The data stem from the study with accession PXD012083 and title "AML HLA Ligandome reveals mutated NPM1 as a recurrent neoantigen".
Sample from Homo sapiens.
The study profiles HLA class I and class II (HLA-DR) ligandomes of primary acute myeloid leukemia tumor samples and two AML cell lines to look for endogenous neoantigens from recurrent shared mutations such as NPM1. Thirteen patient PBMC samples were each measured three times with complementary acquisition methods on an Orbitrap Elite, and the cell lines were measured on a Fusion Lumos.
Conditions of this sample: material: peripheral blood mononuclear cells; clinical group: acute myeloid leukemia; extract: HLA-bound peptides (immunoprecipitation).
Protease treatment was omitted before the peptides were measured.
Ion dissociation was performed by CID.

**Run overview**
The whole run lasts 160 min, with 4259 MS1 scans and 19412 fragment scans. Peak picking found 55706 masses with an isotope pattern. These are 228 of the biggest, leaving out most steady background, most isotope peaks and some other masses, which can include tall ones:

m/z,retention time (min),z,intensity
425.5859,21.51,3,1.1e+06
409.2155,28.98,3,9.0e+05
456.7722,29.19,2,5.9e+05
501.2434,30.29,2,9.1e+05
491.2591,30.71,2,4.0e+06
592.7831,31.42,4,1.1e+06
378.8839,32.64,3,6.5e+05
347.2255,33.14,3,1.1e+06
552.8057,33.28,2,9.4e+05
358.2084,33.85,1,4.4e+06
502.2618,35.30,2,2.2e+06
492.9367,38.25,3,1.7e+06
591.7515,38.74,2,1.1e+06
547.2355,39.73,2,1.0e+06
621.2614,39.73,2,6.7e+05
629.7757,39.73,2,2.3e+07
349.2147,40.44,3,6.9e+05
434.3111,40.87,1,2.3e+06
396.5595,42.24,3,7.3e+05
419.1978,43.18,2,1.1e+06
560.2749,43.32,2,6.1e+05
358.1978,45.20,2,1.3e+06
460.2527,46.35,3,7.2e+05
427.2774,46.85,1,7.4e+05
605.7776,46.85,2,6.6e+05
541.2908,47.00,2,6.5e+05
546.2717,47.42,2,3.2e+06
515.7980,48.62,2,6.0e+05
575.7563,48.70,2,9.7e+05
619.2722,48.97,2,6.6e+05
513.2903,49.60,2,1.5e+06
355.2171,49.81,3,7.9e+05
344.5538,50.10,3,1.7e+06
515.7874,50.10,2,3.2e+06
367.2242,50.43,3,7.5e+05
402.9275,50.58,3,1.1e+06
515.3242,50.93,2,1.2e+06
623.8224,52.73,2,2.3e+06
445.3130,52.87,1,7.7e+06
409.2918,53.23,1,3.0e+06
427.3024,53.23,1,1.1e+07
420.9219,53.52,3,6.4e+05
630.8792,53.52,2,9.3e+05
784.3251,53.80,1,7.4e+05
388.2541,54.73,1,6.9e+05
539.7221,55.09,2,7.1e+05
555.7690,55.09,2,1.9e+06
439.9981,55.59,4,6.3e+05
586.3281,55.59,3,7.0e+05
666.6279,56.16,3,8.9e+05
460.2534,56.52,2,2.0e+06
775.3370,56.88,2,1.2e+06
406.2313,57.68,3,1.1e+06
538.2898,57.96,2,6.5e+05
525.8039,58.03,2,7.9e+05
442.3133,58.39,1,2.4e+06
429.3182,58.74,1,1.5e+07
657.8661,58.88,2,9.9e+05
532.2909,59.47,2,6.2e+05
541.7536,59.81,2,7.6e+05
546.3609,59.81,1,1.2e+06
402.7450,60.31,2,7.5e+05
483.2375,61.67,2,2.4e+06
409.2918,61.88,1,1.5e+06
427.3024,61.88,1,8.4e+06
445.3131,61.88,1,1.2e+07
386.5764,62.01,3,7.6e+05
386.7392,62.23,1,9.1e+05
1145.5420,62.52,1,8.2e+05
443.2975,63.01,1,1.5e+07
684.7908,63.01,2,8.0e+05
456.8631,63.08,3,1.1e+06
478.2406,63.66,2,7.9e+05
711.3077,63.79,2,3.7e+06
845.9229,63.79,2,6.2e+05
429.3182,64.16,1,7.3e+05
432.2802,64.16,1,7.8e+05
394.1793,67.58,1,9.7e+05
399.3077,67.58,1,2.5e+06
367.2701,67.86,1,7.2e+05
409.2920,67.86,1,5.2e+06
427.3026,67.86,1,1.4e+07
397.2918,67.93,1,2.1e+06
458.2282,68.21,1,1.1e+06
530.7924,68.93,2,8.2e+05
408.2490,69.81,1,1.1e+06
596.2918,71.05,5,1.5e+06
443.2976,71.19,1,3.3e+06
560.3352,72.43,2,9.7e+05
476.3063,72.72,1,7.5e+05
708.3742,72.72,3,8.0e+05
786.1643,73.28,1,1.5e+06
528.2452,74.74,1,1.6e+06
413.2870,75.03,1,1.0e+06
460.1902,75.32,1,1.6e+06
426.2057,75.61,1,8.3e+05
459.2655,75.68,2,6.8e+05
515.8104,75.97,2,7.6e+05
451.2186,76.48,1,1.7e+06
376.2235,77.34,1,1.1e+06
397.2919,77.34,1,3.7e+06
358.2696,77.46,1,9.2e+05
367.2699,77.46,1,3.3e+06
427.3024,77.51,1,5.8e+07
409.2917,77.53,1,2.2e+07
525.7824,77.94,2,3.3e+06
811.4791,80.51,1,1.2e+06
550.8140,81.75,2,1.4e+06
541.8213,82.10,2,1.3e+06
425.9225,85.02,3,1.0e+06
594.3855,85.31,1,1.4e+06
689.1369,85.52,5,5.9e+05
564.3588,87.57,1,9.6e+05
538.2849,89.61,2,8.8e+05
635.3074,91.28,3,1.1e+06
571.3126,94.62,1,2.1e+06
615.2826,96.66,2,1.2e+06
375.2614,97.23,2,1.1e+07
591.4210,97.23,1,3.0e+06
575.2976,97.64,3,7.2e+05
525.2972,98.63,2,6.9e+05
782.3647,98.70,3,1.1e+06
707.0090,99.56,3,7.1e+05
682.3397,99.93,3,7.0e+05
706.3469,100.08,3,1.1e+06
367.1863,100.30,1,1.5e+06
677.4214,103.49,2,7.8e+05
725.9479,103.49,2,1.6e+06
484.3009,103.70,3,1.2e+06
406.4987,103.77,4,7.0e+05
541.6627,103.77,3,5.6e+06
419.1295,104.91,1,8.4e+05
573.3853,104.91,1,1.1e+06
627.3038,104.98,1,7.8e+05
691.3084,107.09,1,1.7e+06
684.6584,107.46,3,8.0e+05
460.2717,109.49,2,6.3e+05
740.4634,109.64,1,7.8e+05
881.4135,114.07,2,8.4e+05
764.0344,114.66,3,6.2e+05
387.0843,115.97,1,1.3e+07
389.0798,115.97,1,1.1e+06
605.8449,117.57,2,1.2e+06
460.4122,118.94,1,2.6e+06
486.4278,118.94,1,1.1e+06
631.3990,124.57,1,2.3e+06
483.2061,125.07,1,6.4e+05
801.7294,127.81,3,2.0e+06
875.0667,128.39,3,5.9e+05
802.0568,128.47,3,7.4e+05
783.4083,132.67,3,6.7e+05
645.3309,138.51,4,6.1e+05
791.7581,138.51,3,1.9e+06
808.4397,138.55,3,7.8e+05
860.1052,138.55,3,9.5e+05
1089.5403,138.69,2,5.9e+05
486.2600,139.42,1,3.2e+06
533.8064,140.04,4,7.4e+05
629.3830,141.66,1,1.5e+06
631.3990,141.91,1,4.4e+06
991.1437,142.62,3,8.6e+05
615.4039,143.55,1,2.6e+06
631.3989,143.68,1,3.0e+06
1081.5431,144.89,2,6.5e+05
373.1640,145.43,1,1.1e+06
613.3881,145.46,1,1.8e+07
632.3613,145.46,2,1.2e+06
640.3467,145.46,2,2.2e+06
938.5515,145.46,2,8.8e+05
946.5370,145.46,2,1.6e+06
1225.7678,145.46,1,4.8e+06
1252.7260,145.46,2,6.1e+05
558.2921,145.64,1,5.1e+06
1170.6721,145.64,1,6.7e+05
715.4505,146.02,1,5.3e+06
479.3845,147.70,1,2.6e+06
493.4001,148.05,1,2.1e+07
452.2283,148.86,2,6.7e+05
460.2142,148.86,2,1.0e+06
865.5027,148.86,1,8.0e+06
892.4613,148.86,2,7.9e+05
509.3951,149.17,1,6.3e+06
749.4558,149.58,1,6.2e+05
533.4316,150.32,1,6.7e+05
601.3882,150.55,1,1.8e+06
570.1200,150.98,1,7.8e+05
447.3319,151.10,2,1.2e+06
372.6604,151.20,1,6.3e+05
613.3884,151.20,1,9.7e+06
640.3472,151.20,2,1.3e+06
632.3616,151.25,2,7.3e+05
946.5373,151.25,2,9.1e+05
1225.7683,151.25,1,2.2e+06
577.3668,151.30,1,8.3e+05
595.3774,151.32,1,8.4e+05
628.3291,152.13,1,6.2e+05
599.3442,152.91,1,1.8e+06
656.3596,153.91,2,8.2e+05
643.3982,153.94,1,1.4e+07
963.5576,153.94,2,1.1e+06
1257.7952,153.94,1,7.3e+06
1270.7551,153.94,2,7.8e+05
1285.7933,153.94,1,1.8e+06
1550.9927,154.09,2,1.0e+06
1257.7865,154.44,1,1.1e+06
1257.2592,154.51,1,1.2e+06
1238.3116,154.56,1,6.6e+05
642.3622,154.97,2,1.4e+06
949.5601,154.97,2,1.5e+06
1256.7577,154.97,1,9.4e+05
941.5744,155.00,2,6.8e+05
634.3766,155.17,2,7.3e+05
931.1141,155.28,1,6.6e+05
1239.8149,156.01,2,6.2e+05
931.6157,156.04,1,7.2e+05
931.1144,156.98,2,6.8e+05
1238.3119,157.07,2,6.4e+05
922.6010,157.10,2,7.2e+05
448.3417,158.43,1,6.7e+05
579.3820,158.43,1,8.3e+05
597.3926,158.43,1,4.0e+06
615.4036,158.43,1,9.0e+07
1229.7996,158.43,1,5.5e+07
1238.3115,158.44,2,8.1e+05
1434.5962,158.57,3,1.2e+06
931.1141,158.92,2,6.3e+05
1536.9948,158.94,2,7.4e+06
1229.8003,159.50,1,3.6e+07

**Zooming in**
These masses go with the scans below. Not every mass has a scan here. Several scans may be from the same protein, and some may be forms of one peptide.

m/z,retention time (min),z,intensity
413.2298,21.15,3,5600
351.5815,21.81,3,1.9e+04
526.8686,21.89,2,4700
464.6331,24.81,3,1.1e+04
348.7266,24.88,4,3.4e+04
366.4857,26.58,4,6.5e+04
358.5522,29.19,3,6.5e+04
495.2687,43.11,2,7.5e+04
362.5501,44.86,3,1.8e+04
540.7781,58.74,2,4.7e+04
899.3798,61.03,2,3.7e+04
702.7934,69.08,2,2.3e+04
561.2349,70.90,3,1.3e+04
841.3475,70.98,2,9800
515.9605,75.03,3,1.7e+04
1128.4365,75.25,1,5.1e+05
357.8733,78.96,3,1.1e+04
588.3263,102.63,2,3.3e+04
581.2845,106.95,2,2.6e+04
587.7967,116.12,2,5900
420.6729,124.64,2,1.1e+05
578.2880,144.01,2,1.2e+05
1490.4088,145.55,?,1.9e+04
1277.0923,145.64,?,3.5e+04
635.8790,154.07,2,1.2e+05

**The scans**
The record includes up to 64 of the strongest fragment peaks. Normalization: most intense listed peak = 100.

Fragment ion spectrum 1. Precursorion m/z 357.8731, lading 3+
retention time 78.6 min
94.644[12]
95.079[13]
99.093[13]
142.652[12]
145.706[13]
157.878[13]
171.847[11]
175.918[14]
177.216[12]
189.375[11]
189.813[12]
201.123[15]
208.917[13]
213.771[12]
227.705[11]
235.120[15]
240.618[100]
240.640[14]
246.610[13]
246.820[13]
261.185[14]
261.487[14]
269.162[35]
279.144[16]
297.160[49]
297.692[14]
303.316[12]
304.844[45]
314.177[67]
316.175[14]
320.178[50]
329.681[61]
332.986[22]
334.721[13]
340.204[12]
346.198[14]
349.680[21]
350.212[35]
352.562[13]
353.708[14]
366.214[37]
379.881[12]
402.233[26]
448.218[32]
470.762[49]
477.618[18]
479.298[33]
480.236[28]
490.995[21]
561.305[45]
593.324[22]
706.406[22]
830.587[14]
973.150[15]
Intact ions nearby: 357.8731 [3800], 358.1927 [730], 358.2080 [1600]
Sequence: ARHDLLPHL [secure]
Ions assigned: {"269.162": "y2+", "366.214": "y3+", "479.298": "y4+", "480.236": "b4+", "240.618": "b4++", "593.324": "b5+", "297.160": "b5++", "706.406": "b6+", "353.708": "b6++", "402.233": "b7++", "470.762": "b8++"}

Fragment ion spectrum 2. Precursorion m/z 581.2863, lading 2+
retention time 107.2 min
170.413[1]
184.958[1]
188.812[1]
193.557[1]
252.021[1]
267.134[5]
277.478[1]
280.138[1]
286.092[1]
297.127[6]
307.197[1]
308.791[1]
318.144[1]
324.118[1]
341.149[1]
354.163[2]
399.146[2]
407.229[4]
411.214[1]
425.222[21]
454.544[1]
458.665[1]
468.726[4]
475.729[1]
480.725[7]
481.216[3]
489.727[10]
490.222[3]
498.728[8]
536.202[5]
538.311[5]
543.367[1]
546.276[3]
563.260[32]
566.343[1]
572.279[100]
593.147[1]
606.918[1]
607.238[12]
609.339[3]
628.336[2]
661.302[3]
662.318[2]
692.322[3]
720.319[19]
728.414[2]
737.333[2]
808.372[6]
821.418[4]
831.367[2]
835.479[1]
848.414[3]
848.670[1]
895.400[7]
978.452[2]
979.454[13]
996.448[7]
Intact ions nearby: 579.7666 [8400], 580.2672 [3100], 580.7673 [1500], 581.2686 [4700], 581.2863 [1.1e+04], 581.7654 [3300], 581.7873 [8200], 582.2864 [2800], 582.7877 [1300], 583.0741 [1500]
Sequence: QPDPDAIKMF [secure]
Ions assigned: {"297.127": "y2+", "425.222": "y3+", "538.311": "y4+", "609.339": "y5+", "821.418": "y7+", "411.214": "y7++", "468.726": "y8++", "341.149": "b3+", "737.333": "b7+", "324.118": "b3-NH3+", "536.202": "b5-NH3+", "607.238": "b6-NH3+", "720.319": "b7-NH3+", "848.414": "b8-NH3+", "978.452": "b9-H2O+", "979.454": "b9-NH3+", "490.222": "b9-NH3++", "572.279": "precursor-H2O++"}

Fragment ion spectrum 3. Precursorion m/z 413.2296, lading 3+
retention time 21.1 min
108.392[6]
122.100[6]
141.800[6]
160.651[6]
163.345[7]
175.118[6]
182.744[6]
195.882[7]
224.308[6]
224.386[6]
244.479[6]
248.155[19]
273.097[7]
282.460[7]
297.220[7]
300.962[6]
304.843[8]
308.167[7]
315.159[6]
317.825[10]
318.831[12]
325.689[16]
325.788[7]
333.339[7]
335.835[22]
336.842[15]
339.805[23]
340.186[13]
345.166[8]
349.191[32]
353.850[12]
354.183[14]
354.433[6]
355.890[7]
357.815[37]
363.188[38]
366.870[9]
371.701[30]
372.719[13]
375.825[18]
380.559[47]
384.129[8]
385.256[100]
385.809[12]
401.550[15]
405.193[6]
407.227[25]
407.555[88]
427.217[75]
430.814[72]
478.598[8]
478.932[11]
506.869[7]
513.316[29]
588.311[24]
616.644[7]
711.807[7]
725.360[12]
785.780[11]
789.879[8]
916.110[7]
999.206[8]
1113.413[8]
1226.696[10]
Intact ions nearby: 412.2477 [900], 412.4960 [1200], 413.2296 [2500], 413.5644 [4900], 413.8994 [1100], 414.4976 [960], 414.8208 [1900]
Sequence: RSSLGSHQLPR [probable]
Ions assigned: {"175.118": "y1+", "385.256": "y3+", "513.316": "y4+", "325.689": "y5++", "588.311": "b6+", "725.360": "b7+", "363.188": "b7++", "427.217": "b8++", "354.183": "b7-H2O++", "407.227": "precursor-H2O+++", "407.555": "precursor-NH3+++"}

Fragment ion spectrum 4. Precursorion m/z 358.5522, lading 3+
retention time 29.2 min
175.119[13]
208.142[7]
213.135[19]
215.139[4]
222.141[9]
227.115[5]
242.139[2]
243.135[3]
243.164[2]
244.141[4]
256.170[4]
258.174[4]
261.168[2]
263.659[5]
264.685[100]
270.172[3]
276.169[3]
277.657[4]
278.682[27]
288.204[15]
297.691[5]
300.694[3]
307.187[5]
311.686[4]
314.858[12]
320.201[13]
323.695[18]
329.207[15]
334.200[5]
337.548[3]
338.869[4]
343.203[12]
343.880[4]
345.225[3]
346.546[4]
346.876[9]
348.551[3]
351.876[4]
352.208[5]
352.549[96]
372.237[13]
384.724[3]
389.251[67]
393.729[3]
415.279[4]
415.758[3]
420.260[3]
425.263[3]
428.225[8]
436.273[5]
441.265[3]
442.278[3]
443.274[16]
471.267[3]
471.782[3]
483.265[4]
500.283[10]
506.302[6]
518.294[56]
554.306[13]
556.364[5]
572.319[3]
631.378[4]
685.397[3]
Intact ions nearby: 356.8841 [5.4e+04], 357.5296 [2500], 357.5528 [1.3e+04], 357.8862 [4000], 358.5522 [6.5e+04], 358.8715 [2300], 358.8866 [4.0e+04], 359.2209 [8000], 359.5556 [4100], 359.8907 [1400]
Sequence: SRKALETLR [secure]
Ions assigned: {"175.119": "y1+", "288.204": "y2+", "389.251": "y3+", "518.294": "y4+", "631.378": "y5+", "415.758": "y7++", "244.141": "b2+", "372.237": "b3+", "443.274": "b4+", "222.141": "b4++", "278.682": "b5++", "685.397": "b6+", "343.203": "b6++", "393.729": "b7++", "500.283": "y4-H2O+", "307.187": "y5-H2O++", "227.115": "b2-NH3+", "425.263": "b4-H2O+", "213.135": "b4-H2O++", "270.172": "b5-NH3++", "334.200": "b6-H2O++", "384.724": "b7-H2O++", "441.265": "b8-H2O++", "415.279": "a4+", "352.549": "precursor-H2O+++", "215.139": "internal-TL", "243.135": "internal-LE"}

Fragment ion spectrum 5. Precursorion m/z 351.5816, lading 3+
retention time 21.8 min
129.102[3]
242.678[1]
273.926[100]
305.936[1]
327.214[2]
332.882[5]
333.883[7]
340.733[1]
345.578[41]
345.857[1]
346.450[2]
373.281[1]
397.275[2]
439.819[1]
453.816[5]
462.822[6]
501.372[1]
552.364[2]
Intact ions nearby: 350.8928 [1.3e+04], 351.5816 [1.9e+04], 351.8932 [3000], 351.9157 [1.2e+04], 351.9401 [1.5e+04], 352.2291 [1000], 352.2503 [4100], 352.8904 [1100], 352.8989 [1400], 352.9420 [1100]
Sequence: ARVPKKILK [probable]; GPIRKKLKI [outside chance]
The evidence is split between these peptides.
Ions assigned under the best match: {"373.281": "y3+", "501.372": "y4+", "327.214": "b3+", "552.364": "b5+", "340.733": "b6++", "397.275": "b7++", "453.816": "b8++", "129.102": "y1-H2O+", "242.678": "y4-NH3++", "345.578": "precursor-H2O+++"}

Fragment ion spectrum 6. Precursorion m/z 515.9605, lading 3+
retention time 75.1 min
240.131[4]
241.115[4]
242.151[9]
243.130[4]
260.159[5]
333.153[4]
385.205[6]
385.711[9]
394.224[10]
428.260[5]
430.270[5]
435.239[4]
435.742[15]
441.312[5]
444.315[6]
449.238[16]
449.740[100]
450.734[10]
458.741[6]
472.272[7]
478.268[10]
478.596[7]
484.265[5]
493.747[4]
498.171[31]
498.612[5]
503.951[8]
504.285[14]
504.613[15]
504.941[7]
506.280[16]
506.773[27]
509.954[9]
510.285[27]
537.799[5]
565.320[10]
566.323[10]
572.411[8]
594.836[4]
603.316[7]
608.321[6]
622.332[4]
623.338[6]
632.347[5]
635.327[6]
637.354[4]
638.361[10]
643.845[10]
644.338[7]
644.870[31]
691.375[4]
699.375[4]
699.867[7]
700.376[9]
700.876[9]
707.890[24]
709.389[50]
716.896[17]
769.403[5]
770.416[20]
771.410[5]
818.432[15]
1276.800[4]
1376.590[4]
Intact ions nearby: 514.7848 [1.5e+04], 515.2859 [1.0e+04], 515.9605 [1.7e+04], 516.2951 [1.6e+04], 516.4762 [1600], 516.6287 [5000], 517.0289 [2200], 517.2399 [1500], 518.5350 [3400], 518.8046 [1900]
Sequence: unassigned

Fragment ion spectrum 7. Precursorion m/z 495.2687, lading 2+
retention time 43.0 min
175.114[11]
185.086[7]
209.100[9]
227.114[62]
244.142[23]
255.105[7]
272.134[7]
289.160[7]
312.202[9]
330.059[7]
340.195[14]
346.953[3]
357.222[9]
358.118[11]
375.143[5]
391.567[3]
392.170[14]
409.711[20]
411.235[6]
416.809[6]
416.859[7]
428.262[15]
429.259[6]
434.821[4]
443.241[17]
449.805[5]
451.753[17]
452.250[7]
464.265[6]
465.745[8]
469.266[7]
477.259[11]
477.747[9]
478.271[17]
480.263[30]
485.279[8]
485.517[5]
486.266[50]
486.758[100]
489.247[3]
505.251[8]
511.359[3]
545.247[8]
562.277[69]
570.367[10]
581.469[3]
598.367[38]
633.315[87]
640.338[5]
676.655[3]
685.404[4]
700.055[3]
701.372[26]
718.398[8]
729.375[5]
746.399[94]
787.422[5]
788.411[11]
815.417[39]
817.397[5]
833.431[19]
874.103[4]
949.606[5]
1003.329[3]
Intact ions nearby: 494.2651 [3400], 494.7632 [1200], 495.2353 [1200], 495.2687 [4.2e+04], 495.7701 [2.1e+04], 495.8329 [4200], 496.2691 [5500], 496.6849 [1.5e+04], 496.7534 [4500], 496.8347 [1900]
Sequence: SRIAGLCNR [secure]
Ions assigned: {"289.160": "y2+", "392.170": "y3+", "505.251": "y4+", "562.277": "y5+", "633.315": "y6+", "746.399": "y7+", "451.753": "y8++", "244.142": "b2+", "357.222": "b3+", "428.262": "b4+", "485.279": "b5+", "598.367": "b6+", "701.372": "b7+", "815.417": "b8+", "272.134": "y2-NH3+", "375.143": "y3-NH3+", "545.247": "y5-NH3+", "729.375": "y7-NH3+", "443.241": "y8-NH3++", "227.114": "b2-NH3+", "340.195": "b3-NH3+", "411.235": "b4-NH3+", "570.367": "a6+", "787.422": "a8+", "486.266": "precursor-H2O++", "486.758": "precursor-NH3++"}

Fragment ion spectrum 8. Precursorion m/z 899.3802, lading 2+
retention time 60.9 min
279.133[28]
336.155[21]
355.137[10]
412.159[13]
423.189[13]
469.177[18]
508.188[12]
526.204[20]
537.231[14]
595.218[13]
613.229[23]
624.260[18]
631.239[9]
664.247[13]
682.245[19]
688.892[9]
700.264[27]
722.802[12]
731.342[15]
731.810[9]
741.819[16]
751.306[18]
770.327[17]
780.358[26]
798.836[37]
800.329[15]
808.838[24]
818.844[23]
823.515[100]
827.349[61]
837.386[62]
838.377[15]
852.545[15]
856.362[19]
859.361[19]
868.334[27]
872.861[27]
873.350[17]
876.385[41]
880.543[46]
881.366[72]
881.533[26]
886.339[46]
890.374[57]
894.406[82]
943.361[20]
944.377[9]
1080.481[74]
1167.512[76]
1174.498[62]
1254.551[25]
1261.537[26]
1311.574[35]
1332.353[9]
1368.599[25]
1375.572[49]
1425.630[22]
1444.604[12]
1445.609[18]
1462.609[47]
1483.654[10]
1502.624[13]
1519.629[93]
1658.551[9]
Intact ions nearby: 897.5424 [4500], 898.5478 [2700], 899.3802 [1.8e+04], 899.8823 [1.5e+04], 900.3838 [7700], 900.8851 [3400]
Sequence: SGGGGGGGGSSWGGRSNSGPY [secure]
Ions assigned: {"279.133": "y2+", "336.155": "y3+", "423.189": "y4+", "537.231": "y5+", "624.260": "y6+", "780.358": "y7+", "837.386": "y8+", "894.406": "y9+", "1080.481": "y10+", "1167.512": "y11+", "1254.551": "y12+", "1311.574": "y13+", "1368.599": "y14+", "1425.630": "y15+", "741.819": "y16++", "770.327": "y17++", "798.836": "y18++", "827.349": "y19++", "631.239": "b10+", "1174.498": "b15+", "1261.537": "b16+", "1375.572": "b17+", "1462.609": "b18+", "731.810": "b18++", "1519.629": "b19+", "808.838": "b20++", "876.385": "y9-H2O+", "818.844": "y19-NH3++", "355.137": "b6-H2O+", "412.159": "b7-H2O+", "469.177": "b8-H2O+", "526.204": "b9-H2O+", "613.229": "b10-H2O+", "700.264": "b11-H2O+", "886.339": "b12-H2O+", "943.361": "b13-H2O+", "1444.604": "b18-H2O+", "722.802": "b18-H2O++", "1502.624": "b19-NH3+", "751.306": "b19-H2O++", "800.329": "b20-NH3++", "890.374": "precursor-H2O++", "1445.609": "b18-H2O+ M+1"}

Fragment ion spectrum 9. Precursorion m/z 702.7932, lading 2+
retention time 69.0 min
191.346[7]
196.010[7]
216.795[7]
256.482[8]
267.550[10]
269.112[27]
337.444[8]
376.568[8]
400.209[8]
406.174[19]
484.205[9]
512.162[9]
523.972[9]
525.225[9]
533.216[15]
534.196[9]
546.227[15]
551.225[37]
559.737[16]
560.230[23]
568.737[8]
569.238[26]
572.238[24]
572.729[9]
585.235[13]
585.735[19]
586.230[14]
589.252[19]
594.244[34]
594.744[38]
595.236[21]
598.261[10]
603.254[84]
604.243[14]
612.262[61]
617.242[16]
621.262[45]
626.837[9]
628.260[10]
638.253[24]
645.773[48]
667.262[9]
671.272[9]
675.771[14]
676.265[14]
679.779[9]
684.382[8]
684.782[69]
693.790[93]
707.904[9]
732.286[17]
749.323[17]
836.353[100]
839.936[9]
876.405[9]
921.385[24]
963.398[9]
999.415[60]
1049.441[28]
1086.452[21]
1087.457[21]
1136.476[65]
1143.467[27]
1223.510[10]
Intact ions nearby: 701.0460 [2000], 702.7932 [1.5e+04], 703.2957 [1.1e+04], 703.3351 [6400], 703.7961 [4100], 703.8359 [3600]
Sequence: GGFGSYSQHQSSY [secure]
Ions assigned: {"269.112": "y2+", "484.205": "y4+", "621.262": "y5+", "749.323": "y6+", "836.353": "y7+", "999.415": "y8+", "1086.452": "y9+", "1143.467": "y10+", "572.238": "y10++", "645.773": "y11++", "406.174": "b5+", "569.238": "b6+", "921.385": "b9+", "1049.441": "b10+", "525.225": "b10++", "1136.476": "b11+", "568.737": "b11++", "1223.510": "b12+", "612.262": "b12++", "603.254": "y5-H2O+", "604.243": "y5-NH3+", "732.286": "y6-NH3+", "551.225": "b6-H2O+", "638.253": "b7-H2O+", "559.737": "b11-H2O++", "560.230": "b11-NH3++", "693.790": "precursor-H2O++", "1087.457": "y9+ M+1"}

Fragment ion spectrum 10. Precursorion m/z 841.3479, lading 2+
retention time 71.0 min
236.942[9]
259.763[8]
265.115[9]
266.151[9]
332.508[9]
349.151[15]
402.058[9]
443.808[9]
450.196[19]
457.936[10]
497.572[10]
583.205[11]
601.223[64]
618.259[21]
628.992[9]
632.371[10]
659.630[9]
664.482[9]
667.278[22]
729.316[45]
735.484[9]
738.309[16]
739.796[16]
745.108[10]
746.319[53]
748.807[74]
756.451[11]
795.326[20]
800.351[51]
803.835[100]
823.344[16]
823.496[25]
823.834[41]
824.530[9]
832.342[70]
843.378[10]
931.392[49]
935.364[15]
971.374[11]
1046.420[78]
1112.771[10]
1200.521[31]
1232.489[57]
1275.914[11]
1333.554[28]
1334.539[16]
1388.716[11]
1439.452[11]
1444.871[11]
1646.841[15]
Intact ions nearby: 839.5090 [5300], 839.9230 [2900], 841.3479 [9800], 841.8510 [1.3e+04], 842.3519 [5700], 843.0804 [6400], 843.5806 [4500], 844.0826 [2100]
Sequence: GQYTWDMAKHGTDDG [secure]
Ions assigned: {"601.223": "y6+", "729.316": "y7+", "800.351": "y8+", "931.392": "y9+", "1046.420": "y10+", "1232.489": "y11+", "1333.554": "y12+", "667.278": "y12++", "748.807": "y13++", "349.151": "b3+", "450.196": "b4+", "746.319": "b13++", "803.835": "b14++", "583.205": "y6-H2O+", "739.796": "y13-H2O++", "618.259": "b5-H2O+", "935.364": "b8-H2O+", "1200.521": "b10-H2O+", "795.326": "b14-NH3++", "832.342": "precursor-H2O++"}

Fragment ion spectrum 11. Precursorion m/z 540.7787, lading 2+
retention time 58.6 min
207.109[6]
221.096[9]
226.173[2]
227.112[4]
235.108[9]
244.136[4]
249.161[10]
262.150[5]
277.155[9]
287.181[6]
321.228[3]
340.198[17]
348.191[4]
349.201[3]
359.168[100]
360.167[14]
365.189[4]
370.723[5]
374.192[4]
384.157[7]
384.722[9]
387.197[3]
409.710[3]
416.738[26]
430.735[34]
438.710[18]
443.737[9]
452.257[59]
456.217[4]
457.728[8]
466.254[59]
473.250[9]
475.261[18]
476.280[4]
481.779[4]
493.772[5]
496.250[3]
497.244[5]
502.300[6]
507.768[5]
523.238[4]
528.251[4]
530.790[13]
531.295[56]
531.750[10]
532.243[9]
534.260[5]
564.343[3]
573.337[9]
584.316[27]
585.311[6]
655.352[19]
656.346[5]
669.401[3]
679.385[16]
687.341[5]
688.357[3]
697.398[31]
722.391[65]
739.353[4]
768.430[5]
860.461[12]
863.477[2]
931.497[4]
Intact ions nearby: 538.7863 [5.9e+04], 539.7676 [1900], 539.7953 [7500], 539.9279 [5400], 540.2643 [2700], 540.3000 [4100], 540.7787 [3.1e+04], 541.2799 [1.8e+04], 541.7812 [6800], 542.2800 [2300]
Sequence: SRDPKLYAM [secure]
Ions assigned: {"221.096": "y2+", "384.157": "y3+", "497.244": "y4+", "722.391": "y6+", "244.136": "b2+", "359.168": "b3+", "456.217": "b4+", "584.316": "b5+", "697.398": "b6+", "349.201": "b6++", "860.461": "b7+", "430.735": "b7++", "931.497": "b8+", "466.254": "b8++", "227.112": "b2-NH3+", "679.385": "b6-H2O+", "340.198": "b6-H2O++", "669.401": "a6+", "235.108": "internal-YA", "249.161": "internal-LY-CO", "277.155": "internal-LY", "348.191": "internal-LYA", "502.300": "internal-PKLY", "573.337": "internal-PKLYA"}

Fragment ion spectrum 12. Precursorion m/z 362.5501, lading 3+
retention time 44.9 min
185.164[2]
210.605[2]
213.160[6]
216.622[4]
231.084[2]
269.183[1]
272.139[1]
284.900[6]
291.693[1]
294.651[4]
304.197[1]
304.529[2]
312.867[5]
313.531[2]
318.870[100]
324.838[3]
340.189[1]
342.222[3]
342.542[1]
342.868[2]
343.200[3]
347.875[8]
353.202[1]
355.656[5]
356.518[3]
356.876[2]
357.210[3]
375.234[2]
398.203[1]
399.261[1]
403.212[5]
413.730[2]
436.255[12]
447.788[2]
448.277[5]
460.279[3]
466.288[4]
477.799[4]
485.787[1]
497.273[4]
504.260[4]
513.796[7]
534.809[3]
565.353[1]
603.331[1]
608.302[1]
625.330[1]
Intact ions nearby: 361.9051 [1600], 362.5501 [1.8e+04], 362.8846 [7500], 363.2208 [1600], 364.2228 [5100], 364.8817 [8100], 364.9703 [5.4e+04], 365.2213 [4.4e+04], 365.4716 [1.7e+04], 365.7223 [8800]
Sequence: RRGLVTPRM [probable]
Ions assigned: {"403.212": "y3+", "504.260": "y4+", "603.331": "y5+", "291.693": "b5++", "342.222": "b6++", "353.202": "b3-NH3+", "466.288": "b4-NH3+", "565.353": "b5-NH3+", "460.279": "b8-NH3++", "356.876": "precursor-NH3+++"}

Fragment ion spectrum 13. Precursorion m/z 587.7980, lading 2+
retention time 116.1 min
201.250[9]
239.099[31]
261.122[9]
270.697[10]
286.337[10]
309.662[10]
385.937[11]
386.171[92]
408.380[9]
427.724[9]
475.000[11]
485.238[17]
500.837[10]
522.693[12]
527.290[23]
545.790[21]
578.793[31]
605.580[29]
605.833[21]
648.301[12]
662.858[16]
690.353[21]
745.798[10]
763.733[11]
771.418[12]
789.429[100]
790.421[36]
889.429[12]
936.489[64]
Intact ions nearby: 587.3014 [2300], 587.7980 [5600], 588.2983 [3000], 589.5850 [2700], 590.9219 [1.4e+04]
Sequence: ERLQYVFGY [secure]
Ions assigned: {"239.099": "y2+", "386.171": "y3+", "485.238": "y4+", "648.301": "y5+", "889.429": "y7+", "527.290": "b4+", "690.353": "b5+", "789.429": "b6+", "936.489": "b7+", "771.418": "b6-H2O+", "578.793": "precursor-H2O++"}

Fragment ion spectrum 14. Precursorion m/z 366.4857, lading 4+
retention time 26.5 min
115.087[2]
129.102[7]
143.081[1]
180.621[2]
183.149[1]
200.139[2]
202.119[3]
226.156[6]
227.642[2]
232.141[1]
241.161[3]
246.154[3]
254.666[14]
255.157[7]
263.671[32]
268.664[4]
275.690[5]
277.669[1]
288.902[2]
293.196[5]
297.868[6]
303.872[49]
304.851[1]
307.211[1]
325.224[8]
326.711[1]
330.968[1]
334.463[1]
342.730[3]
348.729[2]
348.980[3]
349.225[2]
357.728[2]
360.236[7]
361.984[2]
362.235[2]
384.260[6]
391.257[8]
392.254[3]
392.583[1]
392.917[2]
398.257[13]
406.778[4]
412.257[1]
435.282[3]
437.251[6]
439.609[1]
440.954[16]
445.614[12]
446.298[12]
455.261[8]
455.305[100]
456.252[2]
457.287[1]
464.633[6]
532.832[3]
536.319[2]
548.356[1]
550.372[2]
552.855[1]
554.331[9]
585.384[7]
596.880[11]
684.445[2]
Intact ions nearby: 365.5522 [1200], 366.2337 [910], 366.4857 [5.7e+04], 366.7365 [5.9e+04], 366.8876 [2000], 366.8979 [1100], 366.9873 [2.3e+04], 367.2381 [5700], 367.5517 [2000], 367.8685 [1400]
Sequence: AAKPSVPKVPKGRK [secure]
Ions assigned: {"360.236": "y3+", "180.621": "y3++", "585.384": "y5+", "293.196": "y5++", "684.445": "y6+", "342.730": "y6++", "406.778": "y7++", "455.305": "y8++", "303.872": "y8+++", "548.356": "y10++", "596.880": "y11++", "398.257": "y11+++", "440.954": "y12+++", "330.968": "y12++++", "464.633": "y13+++", "348.729": "y13++++", "143.081": "b2+", "455.261": "b5+", "554.331": "b6+", "277.669": "b6++", "439.609": "b13+++", "129.102": "y1-H2O+", "437.251": "b5-H2O+", "536.319": "b6-H2O+", "268.664": "b6-H2O++", "115.087": "a2+", "361.984": "precursor-H2O++++", "200.139": "internal-AK", "226.156": "internal-KP", "325.224": "internal-VPK", "412.257": "internal-KPSV", "550.372": "internal-PKVPK", "348.980": "y13++++ M+1", "362.235": "precursor-H2O++++ M+1"}

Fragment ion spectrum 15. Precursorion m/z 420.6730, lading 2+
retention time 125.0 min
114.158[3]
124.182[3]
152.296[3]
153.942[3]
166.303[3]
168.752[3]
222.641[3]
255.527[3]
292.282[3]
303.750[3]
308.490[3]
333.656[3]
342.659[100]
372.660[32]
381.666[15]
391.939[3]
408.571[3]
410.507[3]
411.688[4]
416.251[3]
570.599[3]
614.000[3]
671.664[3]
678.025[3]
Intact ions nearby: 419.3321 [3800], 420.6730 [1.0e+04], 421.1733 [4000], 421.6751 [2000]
Sequence: no reliable match

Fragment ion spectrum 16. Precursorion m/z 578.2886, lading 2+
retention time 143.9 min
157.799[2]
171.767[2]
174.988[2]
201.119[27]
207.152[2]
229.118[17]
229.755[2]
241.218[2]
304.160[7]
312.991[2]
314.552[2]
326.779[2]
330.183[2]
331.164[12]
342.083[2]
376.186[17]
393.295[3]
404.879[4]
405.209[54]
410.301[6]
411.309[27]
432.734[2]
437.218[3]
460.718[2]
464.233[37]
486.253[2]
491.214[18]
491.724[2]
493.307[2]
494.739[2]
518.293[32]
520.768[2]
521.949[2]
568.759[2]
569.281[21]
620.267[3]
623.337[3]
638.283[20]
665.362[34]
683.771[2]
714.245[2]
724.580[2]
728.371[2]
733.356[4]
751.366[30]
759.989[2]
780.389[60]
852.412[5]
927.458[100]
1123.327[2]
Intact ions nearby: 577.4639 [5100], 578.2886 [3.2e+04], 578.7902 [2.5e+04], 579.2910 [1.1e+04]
Sequence: DLFDFITER [secure]
Ions assigned: {"304.160": "y2+", "405.209": "y3+", "518.293": "y4+", "665.362": "y5+", "780.389": "y6+", "927.458": "y7+", "464.233": "y7++", "229.118": "b2+", "376.186": "b3+", "491.214": "b4+", "638.283": "b5+", "751.366": "b6+", "852.412": "b7+", "620.267": "b5-H2O+", "733.356": "b6-H2O+", "569.281": "precursor-H2O++"}

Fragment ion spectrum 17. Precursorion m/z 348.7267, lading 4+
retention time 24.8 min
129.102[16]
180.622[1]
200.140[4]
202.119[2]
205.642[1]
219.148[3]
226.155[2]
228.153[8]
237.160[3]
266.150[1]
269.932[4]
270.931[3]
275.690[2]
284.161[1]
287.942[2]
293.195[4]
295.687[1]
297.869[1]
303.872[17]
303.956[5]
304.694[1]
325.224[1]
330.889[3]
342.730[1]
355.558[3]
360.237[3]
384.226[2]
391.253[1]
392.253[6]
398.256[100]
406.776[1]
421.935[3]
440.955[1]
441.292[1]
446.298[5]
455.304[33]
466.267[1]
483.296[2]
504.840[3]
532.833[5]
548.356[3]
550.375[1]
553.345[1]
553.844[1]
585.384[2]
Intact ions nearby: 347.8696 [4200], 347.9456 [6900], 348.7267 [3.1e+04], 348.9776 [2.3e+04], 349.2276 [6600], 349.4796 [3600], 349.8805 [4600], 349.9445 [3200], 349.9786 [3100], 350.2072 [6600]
Relative to scan 14, this peptide measures about 71.04 Da lighter. The peaks in common include that scan's y5++, y6++, y7++, y8++, y8+++, y10++, y11+++ and y12+++. Moved by the same mass: that scan's b5+ to 384.226 (b4+ here), b6+ to 483.296 (b5+ here).
Sequence: AKPSVPKVPKGRK [secure]
Ions assigned: {"360.237": "y3+", "180.622": "y3++", "585.384": "y5+", "293.195": "y5++", "342.730": "y6++", "406.776": "y7++", "455.304": "y8++", "303.872": "y8+++", "504.840": "y9++", "548.356": "y10++", "398.256": "y11+++", "440.955": "y12+++", "200.140": "b2+", "384.226": "b4+", "483.296": "b5+", "129.102": "y1-H2O+", "466.267": "b5-NH3+", "226.155": "internal-KP", "266.150": "internal-PSV-H2O", "284.161": "internal-PSV", "325.224": "internal-VPK", "550.375": "internal-PKVPK", "441.292": "y12+++ M+1"}

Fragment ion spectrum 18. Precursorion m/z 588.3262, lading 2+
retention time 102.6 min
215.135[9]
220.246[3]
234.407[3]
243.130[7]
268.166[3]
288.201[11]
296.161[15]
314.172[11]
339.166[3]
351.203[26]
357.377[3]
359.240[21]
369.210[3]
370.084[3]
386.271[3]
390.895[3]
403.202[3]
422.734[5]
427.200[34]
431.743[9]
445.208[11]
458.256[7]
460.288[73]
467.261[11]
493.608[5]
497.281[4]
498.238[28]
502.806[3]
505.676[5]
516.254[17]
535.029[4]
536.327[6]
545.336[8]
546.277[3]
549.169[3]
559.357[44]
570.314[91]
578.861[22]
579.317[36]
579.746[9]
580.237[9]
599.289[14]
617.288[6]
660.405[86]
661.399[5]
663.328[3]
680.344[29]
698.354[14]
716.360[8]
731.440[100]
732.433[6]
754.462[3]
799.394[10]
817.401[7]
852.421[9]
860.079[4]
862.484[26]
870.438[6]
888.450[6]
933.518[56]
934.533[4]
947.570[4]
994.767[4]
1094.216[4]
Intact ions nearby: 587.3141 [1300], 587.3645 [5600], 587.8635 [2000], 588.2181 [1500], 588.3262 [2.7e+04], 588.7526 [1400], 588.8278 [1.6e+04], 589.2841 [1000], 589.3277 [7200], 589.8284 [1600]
Sequence: EIAMATVTALR [secure]
Ions assigned: {"288.201": "y2+", "359.240": "y3+", "460.288": "y4+", "559.357": "y5+", "660.405": "y6+", "731.440": "y7+", "862.484": "y8+", "431.743": "y8++", "933.518": "y9+", "467.261": "y9++", "243.130": "b2+", "314.172": "b3+", "445.208": "b4+", "516.254": "b5+", "617.288": "b6+", "716.360": "b7+", "817.401": "b8+", "888.450": "b9+", "422.734": "y8-H2O++", "458.256": "y9-H2O++", "296.161": "b3-H2O+", "427.200": "b4-H2O+", "498.238": "b5-H2O+", "599.289": "b6-H2O+", "698.354": "b7-H2O+", "799.394": "b8-H2O+", "870.438": "b9-H2O+", "215.135": "a2+", "579.317": "precursor-H2O++", "403.202": "internal-MATV"}

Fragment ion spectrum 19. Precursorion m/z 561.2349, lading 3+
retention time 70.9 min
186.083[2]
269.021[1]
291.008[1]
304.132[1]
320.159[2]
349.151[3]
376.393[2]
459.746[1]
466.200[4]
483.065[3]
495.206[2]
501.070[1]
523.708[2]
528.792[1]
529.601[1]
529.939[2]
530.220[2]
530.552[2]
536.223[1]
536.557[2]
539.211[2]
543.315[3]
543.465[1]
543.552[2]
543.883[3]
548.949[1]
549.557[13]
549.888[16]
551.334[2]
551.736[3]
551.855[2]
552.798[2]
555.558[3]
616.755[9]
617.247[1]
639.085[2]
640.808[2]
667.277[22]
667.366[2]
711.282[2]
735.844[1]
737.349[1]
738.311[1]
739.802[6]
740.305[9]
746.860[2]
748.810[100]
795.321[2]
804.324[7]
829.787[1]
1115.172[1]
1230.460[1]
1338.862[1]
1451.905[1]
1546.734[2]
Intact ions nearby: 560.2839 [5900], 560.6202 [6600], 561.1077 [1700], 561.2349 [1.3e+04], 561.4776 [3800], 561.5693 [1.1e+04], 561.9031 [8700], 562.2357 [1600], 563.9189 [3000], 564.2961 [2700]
The same neutral mass as scan 10, at another charge and at about the same time. Shared peaks include that scan's b3+, y12++ and y13++.
Sequence: GQYTWDMAKHGTDDG [probable]
Ions assigned: {"466.200": "y9++", "523.708": "y10++", "616.755": "y11++", "667.277": "y12++", "748.810": "y13++", "349.151": "b3+", "739.802": "y13-H2O++", "804.324": "y14-NH3++", "795.321": "b14-NH3++", "555.558": "precursor-NH3+++", "740.305": "y13-H2O++ M+1"}

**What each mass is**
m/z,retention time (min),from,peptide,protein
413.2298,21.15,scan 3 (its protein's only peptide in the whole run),RSSLGSHQLPR,BAG3 (rests on one peptide)
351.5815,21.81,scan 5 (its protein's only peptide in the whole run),ARVPKKILK,PDE6D (rests on one peptide)
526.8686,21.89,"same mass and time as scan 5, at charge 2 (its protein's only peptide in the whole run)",ARVPKKILK,PDE6D (rests on one peptide)
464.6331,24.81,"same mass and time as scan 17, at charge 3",AKPSVPKVPKGRK,H1-10
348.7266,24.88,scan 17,AKPSVPKVPKGRK,H1-10
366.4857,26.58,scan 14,AAKPSVPKVPKGRK,H1-10
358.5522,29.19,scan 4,SRKALETLR,MCL1
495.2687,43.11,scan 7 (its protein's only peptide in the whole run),SRIAGLCNR,ATP1A1 (or a close relative) (rests on one peptide)
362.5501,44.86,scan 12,RRGLVTPRM,PIK3CG
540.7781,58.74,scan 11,SRDPKLYAM,PIK3CG
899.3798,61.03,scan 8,SGGGGGGGGSSWGGRSNSGPY,HNRNPA0
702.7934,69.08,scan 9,GGFGSYSQHQSSY,HNRNPA0
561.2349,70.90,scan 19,GQYTWDMAKHGTDDG,FGB
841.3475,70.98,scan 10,GQYTWDMAKHGTDDG,FGB
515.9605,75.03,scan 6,unassigned,-
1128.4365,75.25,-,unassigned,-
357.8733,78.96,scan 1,ARHDLLPHL,DEDD2
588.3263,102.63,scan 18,EIAMATVTALR,ALDOA (or a close relative)
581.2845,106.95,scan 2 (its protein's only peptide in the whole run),QPDPDAIKMF,CELF2 (rests on one peptide)
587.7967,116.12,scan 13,ERLQYVFGY,NSMCE3
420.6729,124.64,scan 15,unassigned,-
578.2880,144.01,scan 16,DLFDFITER,PIM1 (or a close relative)
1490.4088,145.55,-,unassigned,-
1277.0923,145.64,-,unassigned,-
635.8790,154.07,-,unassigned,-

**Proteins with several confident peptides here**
- Scans 8 and 9: 2 peptides of Heterogeneous nuclear ribonucleoprotein A0 (HNRNPA0, Q13151). These scans cover residues 253-265 and 270-290 of its 305 residues.
- Scans 11 and 12: 2 peptides of Phosphatidylinositol 4,5-bisphosphate 3-kinase catalytic subunit gamma isoform (PIK3CG, P48736). These scans cover residues 177-185 and 190-198 of its 1102 residues.
- Scans 14 and 17: 2 peptides of Histone H1.10 (H1-10, Q92522). These scans cover residues 200-213 of its 213 residues.